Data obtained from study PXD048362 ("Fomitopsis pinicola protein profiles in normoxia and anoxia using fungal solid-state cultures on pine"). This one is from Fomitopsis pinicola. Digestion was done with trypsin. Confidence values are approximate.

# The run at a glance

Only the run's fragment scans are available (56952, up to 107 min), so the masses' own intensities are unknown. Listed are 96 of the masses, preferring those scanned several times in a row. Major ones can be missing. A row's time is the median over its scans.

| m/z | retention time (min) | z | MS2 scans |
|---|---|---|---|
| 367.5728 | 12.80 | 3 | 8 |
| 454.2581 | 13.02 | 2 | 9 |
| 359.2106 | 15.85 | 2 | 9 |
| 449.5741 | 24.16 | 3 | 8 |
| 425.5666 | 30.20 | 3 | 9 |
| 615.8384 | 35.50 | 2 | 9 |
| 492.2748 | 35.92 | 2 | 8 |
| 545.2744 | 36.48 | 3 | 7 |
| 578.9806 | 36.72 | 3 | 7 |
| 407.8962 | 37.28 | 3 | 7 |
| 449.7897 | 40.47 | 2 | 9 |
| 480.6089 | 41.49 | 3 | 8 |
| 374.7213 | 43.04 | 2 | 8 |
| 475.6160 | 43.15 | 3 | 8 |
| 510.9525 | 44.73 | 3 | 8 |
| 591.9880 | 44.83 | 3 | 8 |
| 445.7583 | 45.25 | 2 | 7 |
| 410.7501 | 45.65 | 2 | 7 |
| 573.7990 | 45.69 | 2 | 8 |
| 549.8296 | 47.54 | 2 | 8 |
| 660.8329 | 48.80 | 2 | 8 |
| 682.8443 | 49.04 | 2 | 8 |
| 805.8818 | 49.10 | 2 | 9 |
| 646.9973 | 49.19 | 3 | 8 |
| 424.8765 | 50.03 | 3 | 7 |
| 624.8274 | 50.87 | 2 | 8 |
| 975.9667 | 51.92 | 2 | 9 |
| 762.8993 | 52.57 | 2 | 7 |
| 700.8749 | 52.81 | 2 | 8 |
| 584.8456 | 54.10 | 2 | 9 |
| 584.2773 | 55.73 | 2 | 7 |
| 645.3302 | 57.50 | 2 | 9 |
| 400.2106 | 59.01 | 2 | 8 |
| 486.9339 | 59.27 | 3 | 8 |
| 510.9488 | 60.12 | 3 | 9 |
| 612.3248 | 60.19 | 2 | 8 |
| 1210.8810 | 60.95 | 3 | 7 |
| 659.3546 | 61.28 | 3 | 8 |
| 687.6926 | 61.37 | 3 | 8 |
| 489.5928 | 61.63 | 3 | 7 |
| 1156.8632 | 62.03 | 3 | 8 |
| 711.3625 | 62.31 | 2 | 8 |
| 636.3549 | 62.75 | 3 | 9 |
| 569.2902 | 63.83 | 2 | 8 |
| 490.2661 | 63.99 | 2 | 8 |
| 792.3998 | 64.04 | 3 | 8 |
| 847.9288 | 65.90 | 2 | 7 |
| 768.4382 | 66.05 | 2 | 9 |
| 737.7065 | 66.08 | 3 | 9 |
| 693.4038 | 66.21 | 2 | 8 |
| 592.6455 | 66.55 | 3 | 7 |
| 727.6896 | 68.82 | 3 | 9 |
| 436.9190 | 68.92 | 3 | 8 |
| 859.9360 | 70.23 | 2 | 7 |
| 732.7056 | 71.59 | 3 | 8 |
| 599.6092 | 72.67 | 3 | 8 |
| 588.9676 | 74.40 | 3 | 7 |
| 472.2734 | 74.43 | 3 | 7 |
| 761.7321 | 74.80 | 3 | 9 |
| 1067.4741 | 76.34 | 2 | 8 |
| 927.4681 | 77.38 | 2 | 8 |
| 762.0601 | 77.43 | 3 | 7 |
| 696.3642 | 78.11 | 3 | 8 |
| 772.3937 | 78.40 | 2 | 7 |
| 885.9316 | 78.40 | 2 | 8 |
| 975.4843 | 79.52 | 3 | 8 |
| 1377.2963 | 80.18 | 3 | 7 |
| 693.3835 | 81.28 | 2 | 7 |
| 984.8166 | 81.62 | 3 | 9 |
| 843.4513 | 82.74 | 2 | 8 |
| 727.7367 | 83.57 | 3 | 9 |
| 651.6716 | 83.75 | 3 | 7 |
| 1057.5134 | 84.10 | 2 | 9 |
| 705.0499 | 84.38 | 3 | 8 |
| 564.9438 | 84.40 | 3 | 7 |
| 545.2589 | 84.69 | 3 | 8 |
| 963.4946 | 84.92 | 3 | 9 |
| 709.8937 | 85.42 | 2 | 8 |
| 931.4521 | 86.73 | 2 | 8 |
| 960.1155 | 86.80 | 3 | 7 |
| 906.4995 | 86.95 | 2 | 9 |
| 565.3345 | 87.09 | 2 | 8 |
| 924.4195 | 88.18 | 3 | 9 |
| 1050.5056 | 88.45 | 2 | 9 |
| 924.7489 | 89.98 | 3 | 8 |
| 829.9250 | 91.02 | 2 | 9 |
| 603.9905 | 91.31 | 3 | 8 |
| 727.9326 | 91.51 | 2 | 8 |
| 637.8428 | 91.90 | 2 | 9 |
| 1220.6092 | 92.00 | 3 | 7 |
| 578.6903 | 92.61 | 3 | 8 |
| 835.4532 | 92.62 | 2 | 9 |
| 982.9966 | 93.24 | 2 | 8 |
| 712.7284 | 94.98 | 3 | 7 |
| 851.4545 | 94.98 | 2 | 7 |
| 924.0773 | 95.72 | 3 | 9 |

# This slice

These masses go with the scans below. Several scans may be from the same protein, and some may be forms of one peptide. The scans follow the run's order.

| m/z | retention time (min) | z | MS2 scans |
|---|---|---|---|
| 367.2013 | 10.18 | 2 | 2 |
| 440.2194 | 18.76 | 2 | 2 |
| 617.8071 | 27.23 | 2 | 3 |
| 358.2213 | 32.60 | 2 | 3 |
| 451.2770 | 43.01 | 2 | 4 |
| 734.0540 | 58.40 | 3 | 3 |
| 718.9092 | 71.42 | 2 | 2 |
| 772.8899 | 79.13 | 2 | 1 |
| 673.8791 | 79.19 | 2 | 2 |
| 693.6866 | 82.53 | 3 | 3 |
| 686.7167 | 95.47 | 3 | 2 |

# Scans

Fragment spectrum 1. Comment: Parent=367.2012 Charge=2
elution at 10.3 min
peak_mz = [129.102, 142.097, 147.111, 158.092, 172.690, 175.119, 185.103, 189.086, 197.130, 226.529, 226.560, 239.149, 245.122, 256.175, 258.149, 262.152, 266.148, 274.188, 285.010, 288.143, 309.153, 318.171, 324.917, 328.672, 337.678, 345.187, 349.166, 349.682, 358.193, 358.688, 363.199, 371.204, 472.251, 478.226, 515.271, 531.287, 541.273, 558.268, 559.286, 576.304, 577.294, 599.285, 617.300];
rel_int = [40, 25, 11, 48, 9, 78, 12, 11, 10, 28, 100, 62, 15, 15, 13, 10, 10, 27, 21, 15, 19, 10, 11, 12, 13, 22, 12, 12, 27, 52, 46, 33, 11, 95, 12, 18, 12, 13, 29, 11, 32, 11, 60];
Interpretation: no reliable match

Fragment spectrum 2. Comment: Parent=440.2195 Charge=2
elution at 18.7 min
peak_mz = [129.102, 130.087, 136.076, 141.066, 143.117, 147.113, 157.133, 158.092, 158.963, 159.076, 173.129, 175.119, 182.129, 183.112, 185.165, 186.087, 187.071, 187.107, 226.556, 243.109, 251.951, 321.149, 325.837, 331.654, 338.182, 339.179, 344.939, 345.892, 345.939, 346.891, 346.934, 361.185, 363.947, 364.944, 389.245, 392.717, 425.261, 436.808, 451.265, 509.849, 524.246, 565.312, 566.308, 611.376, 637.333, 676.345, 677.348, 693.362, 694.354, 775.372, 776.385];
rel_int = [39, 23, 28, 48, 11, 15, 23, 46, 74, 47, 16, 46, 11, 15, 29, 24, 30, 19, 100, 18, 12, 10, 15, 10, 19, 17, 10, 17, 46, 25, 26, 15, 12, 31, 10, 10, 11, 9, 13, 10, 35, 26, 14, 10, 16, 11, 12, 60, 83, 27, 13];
Interpretation: NAGLYGER
Confidence in the match: 0.99
Protein: Aspartate aminotransferase (FOMPIDRAFT_1021172, S8EM07, Fomitopsis schrenkii)
Peak annotations: [(136.076, "immonium Y"), (158.092, "a2"), (175.119, "y1"), (186.087, "b2"), (243.109, "b3"), (338.182, "b4-18"), (361.185, "y3"), (524.246, "y4"), (637.333, "y5"), (676.345, "y6-18"), (694.354, "y6")]

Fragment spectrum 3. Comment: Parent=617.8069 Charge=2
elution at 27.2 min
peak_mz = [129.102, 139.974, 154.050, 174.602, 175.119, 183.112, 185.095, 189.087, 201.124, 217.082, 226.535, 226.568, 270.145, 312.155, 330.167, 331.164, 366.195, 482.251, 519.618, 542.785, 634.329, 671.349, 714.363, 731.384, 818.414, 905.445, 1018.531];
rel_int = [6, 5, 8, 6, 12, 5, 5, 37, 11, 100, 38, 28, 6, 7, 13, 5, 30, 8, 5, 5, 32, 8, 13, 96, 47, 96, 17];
Interpretation: SEISSPPAYGAR
Confidence in the match: 0.99
Protein: Aspartate aminotransferase (FOMPIDRAFT_1021172, S8EM07, Fomitopsis schrenkii)
Peak annotations: [(175.119, "y1"), (183.112, "int IS-18"), (189.087, "a2"), (201.124, "int IS"), (217.082, "b2"), (312.155, "b3-18"), (330.167, "b3"), (366.195, "y7^2"), (634.329, "y6"), (714.363, "y7-17"), (731.384, "y7"), (818.414, "y8"), (905.445, "y9"), (1018.531, "y10")]

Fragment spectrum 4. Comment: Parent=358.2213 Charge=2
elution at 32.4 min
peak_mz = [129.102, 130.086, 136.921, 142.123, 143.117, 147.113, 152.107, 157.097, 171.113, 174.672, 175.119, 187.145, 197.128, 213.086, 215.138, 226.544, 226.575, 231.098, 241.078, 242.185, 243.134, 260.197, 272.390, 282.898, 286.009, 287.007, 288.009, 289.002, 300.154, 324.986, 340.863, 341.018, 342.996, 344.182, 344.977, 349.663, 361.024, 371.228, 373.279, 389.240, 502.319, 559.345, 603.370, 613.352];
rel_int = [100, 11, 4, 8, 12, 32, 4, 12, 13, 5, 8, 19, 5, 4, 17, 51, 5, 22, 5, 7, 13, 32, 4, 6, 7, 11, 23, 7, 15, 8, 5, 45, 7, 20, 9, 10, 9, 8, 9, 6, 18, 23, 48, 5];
Interpretation: GVGIELK
Confidence in the match: 0.85
Competing matches: none of these (0.15)
Protein: Aspartate aminotransferase (FOMPIDRAFT_1021172, S8EM07, Fomitopsis schrenkii)
Peak annotations: [(129.102, "a2"), (130.086, "y1-17"), (147.113, "y1"), (157.097, "b2"), (242.185, "y2-18"), (260.197, "y2"), (300.154, "int GIE"), (371.228, "y3-18"), (389.240, "y3"), (502.319, "y4"), (559.345, "y5")]

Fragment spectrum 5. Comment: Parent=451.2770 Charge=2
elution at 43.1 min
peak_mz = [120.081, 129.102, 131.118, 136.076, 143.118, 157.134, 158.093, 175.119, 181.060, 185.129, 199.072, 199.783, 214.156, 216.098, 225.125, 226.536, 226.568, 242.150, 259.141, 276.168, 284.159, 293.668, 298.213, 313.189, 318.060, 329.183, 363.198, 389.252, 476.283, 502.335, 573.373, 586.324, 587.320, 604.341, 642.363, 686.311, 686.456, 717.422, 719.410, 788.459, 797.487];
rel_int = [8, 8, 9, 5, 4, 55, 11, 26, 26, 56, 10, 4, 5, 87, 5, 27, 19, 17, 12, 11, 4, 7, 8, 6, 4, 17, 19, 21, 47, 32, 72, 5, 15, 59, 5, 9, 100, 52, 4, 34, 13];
Interpretation: SQLAILTR
Confidence in the match: 0.99
Protein: Aspartate aminotransferase (FOMPIDRAFT_1021172, S8EM07, Fomitopsis schrenkii)
Peak annotations: [(157.134, "int LA-28"), (158.093, "y1-17"), (175.119, "y1"), (185.129, "int LA"), (199.072, "b2-17"), (214.156, "int QL-28"), (216.098, "b2"), (242.150, "int QL"), (259.141, "y2-17"), (276.168, "y2"), (298.213, "int LAI"), (313.189, "int QLA"), (329.183, "b3"), (389.252, "y3"), (502.335, "y4"), (573.373, "y5"), (686.456, "y6"), (797.487, "y7-17")]

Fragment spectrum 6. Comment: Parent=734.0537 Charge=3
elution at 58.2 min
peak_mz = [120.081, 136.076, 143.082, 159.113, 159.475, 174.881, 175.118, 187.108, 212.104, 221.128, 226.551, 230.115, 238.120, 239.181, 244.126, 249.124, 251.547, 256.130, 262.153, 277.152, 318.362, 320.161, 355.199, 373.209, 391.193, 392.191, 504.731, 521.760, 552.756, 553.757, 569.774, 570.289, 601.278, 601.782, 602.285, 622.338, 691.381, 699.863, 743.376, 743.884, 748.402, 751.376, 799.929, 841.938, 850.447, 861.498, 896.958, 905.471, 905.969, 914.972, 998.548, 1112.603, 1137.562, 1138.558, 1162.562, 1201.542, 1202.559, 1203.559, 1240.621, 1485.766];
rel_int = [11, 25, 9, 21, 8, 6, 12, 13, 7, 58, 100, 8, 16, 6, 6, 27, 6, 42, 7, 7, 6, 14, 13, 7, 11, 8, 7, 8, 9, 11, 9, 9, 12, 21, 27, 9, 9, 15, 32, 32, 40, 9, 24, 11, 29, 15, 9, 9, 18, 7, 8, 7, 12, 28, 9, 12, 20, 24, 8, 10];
Interpretation: VSSVQTISGTGANHLGAAFLNR
Confidence in the match: 0.99
Protein: Aspartate aminotransferase (FOMPIDRAFT_1021172, S8EM07, Fomitopsis schrenkii)
Peak annotations: [(120.081, "immonium F"), (159.113, "a2"), (175.118, "y1"), (187.108, "b2"), (212.104, "int TGA-18"), (230.115, "int TGA"), (256.130, "b3-18"), (355.199, "b4-18"), (373.209, "b4"), (691.381, "y6"), (699.863, "y14^2"), (743.376, "y15^2"), (743.884, "y15^2+i"), (748.402, "y7"), (799.929, "y16^2"), (841.938, "y17-17^2"), (850.447, "y17^2"), (861.498, "y8"), (905.471, "y18-18^2"), (905.969, "y18-17^2"), (998.548, "y9"), (1112.603, "y10"), (1485.766, "y15")]

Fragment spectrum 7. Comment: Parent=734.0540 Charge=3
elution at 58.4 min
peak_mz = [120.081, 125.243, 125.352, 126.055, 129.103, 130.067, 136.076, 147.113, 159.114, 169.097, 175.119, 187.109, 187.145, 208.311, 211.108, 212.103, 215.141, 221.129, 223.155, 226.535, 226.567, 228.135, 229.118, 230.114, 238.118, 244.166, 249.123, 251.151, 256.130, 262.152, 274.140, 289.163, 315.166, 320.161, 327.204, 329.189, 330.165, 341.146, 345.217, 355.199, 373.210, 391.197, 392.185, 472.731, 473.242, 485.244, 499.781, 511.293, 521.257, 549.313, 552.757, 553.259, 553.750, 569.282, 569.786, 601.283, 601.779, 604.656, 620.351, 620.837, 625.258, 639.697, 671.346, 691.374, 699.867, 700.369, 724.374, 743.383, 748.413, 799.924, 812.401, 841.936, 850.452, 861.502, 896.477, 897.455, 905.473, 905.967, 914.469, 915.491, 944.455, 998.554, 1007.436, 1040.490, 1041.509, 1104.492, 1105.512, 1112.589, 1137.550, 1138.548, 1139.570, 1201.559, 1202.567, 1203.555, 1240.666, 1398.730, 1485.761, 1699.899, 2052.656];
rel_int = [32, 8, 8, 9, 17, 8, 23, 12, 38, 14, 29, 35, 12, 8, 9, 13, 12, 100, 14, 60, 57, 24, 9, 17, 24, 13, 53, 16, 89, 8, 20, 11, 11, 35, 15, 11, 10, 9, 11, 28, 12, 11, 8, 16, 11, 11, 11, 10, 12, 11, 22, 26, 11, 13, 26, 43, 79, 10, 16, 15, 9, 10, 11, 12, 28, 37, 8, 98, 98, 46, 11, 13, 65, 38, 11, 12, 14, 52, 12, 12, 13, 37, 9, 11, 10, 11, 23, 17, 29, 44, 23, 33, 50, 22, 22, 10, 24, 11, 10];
The same precursor as scan 6 and at about the same time. Shared peaks include scan 6's y8, y9, y10, y14^2, y15, y15^2, y16^2 and y17^2.
Interpretation: VSSVQTISGTGANHLGAAFLNR
Confidence in the match: 0.99
Protein: Aspartate aminotransferase (FOMPIDRAFT_1021172, S8EM07, Fomitopsis schrenkii)
Peak annotations: [(120.081, "immonium F"), (159.114, "a2"), (169.097, "b2-18"), (175.119, "y1"), (187.109, "b2"), (187.145, "int TI-28"), (212.103, "int QT-18"), (215.141, "int TI"), (223.155, "int HL-28"), (228.135, "int VQ"), (230.114, "int QT"), (251.151, "int HL"), (256.130, "b3-18"), (274.140, "b3"), (289.163, "y2"), (315.166, "int SVQ"), (345.217, "a4"), (355.199, "b4-18"), (373.210, "b4"), (499.781, "y9^2"), (549.313, "y4"), (620.351, "y5"), (620.837, "y12^2"), (671.346, "y13^2"), (699.867, "y14^2"), (700.369, "y14^2+i"), (743.383, "y15^2"), (748.413, "y7"), (799.924, "y16^2"), (841.936, "y17-17^2"), (850.452, "y17^2"), (861.502, "y8"), (905.473, "y18-18^2"), (905.967, "y18-17^2"), (914.469, "y18^2"), (998.554, "y9"), (1112.589, "y10"), (1240.666, "y12"), (1398.730, "y14"), (1485.761, "y15"), (1699.899, "y17")]

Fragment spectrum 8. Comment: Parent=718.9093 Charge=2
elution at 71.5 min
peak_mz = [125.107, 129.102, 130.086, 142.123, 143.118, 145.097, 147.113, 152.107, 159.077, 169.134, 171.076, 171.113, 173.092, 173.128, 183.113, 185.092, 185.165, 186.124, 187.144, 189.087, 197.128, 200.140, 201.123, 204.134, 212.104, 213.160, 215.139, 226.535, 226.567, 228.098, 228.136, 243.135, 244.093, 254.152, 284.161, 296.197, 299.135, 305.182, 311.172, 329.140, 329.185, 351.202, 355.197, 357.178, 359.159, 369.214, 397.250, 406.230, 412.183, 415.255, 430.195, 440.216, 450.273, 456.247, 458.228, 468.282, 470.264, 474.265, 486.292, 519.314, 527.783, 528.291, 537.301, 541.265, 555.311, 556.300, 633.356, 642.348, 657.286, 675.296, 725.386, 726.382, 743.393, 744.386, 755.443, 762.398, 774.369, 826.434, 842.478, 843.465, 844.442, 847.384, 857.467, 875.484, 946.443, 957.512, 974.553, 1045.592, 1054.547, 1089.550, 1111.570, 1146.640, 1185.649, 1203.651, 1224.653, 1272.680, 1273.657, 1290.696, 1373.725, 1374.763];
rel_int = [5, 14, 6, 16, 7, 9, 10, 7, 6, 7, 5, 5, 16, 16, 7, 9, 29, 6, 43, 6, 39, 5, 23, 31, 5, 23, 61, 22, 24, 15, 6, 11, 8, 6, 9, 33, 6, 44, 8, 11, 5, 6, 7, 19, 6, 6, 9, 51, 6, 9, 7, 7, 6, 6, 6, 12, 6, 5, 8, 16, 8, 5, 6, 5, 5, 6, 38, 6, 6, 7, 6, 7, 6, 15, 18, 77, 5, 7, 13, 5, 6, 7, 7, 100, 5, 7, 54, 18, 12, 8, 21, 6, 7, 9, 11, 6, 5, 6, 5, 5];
Interpretation: LVLGPDSPALLEGR
Confidence in the match: 0.90
Protein: Aspartate aminotransferase (FOMPIDRAFT_1021172, S8EM07, Fomitopsis schrenkii)
Peak annotations: [(185.165, "a2"), (213.160, "b2"), (369.214, "y7-18^2"), (474.265, "y4"), (527.783, "y10^2"), (556.300, "y11^2"), (755.443, "y7"), (842.478, "y8"), (957.512, "y9"), (1054.547, "y10"), (1111.570, "y11"), (1224.653, "y12")]

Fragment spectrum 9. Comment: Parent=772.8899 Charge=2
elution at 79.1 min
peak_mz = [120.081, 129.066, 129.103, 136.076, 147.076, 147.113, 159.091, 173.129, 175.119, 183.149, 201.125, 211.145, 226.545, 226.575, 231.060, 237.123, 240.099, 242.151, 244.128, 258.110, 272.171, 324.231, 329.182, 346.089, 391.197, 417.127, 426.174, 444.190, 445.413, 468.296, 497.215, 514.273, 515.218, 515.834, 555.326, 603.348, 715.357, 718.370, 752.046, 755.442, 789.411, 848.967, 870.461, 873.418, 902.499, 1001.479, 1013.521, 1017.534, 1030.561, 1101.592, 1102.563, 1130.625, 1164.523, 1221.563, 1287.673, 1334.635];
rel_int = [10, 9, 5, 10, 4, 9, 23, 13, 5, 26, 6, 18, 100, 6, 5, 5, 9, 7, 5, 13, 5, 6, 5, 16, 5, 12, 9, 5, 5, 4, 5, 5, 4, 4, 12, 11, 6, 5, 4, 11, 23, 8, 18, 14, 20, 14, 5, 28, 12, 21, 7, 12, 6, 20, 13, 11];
Interpretation: EQWAQIADVISER
Confidence in the match: 0.99
Protein: Aspartate aminotransferase (FOMPIDRAFT_1021172, S8EM07, Fomitopsis schrenkii)
Peak annotations: [(159.091, "immonium W"), (175.119, "y1"), (240.099, "b2-18"), (258.110, "b2"), (391.197, "y3"), (426.174, "b3-18"), (444.190, "b3"), (497.215, "b4-18"), (515.218, "b4"), (603.348, "y5"), (718.370, "y6"), (789.411, "y7"), (902.499, "y8"), (1013.521, "y9-17"), (1030.561, "y9"), (1101.592, "y10"), (1287.673, "y11")]

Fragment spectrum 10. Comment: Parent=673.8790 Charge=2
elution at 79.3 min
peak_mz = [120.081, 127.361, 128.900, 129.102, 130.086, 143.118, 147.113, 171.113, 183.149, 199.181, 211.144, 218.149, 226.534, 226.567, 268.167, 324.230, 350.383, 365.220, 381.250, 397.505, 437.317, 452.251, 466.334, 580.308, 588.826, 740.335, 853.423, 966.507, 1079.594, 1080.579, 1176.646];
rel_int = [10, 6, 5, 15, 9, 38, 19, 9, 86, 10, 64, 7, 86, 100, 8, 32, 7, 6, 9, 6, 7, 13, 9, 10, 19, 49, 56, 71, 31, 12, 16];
Interpretation: GIPLLIC(+57.02)QSFAK
Confidence in the match: 0.99
Protein: Aspartate aminotransferase (FOMPIDRAFT_1021172, S8EM07, Fomitopsis schrenkii)
Peak annotations: [(120.081, "immonium F"), (129.102, "y1-18"), (130.086, "y1-17"), (143.118, "a2"), (147.113, "y1"), (171.113, "b2"), (183.149, "int IP-28"), (211.144, "int IP"), (218.149, "y2"), (268.167, "b3"), (324.230, "int IPL"), (365.220, "y3"), (381.250, "b4"), (452.251, "y4"), (580.308, "y5"), (588.826, "y10^2"), (740.335, "y6"), (853.423, "y7"), (966.507, "y8"), (1079.594, "y9"), (1176.646, "y10")]

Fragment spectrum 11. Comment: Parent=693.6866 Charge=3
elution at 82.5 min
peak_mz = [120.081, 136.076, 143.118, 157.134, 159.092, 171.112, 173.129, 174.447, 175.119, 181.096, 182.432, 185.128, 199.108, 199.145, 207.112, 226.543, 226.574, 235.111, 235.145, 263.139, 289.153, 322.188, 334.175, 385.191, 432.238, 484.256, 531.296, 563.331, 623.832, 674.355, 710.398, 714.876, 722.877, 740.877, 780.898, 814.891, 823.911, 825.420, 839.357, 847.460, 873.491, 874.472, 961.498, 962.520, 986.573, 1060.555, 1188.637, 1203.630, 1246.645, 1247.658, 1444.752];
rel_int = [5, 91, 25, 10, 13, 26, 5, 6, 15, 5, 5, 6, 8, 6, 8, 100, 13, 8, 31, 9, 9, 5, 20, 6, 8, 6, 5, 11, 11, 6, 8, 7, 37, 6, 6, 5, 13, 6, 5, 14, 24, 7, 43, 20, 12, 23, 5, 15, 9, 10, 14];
Interpretation: VAYVSDPTWVNHFQIFR
Confidence in the match: 0.99
Protein: Aspartate aminotransferase (FOMPIDRAFT_1021172, S8EM07, Fomitopsis schrenkii)
Peak annotations: [(120.081, "immonium F"), (136.076, "immonium Y"), (143.118, "a2"), (159.092, "immonium W"), (171.112, "b2"), (175.119, "y1"), (181.096, "int PT-18"), (199.108, "int PT"), (235.145, "int YV-28"), (263.139, "int YV"), (322.188, "y2"), (334.175, "b3"), (484.256, "int PTWV"), (563.331, "y4"), (623.832, "y9^2"), (674.355, "y10^2"), (710.398, "y5"), (722.877, "y11^2"), (814.891, "y13-18^2"), (823.911, "y13^2"), (847.460, "y6"), (961.498, "y7"), (1060.555, "y8"), (1246.645, "y9"), (1247.658, "y9+i"), (1444.752, "y11")]

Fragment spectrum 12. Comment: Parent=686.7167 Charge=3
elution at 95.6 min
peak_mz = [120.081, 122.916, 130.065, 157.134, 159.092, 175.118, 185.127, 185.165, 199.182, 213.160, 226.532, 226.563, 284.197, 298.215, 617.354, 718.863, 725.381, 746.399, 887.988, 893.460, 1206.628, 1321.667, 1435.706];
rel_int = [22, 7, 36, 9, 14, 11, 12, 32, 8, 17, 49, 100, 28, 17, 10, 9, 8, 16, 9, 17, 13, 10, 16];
Interpretation: VIALILNDAELFEQWKR
Confidence in the match: 0.99
Protein: Aspartate aminotransferase (FOMPIDRAFT_1021172, S8EM07, Fomitopsis schrenkii)
Peak annotations: [(120.081, "immonium F"), (157.134, "int IA-28"), (159.092, "immonium W"), (175.118, "y1"), (185.127, "int IA"), (185.165, "a2"), (213.160, "b2"), (284.197, "b3"), (298.215, "int IAL"), (617.354, "y4"), (746.399, "y5"), (887.988, "y14^2"), (893.460, "y6"), (1206.628, "y9"), (1321.667, "y10"), (1435.706, "y11")]

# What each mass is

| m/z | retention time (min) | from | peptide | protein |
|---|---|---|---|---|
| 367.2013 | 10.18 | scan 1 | unlabelled | - |
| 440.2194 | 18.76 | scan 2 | NAGLYGER | Aspartate aminotransferase (S8EM07) |
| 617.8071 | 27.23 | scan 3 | SEISSPPAYGAR | Aspartate aminotransferase (S8EM07) |
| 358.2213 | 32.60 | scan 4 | GVGIELK | Aspartate aminotransferase (S8EM07) |
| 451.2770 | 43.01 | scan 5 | SQLAILTR | Aspartate aminotransferase (S8EM07) |
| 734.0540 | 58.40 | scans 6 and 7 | VSSVQTISGTGANHLGAAFLNR | Aspartate aminotransferase (S8EM07) |
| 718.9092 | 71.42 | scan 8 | LVLGPDSPALLEGR | Aspartate aminotransferase (S8EM07) |
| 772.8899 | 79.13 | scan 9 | EQWAQIADVISER | Aspartate aminotransferase (S8EM07) |
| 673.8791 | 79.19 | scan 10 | GIPLLIC(+57.02)QSFAK | Aspartate aminotransferase (S8EM07) |
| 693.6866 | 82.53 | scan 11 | VAYVSDPTWVNHFQIFR | Aspartate aminotransferase (S8EM07) |
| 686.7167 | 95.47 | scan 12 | VIALILNDAELFEQWKR | Aspartate aminotransferase (S8EM07) |

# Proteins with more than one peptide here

- Scans 2, 3, 4, 5, 6, 7, 8, 9, 10, 11 and 12: 10 peptides of Aspartate aminotransferase (FOMPIDRAFT_1021172, S8EM07, Fomitopsis schrenkii). These scans cover residues 89-124, 134-157, 204-216, 248-267 and 286-322 of its 414 residues.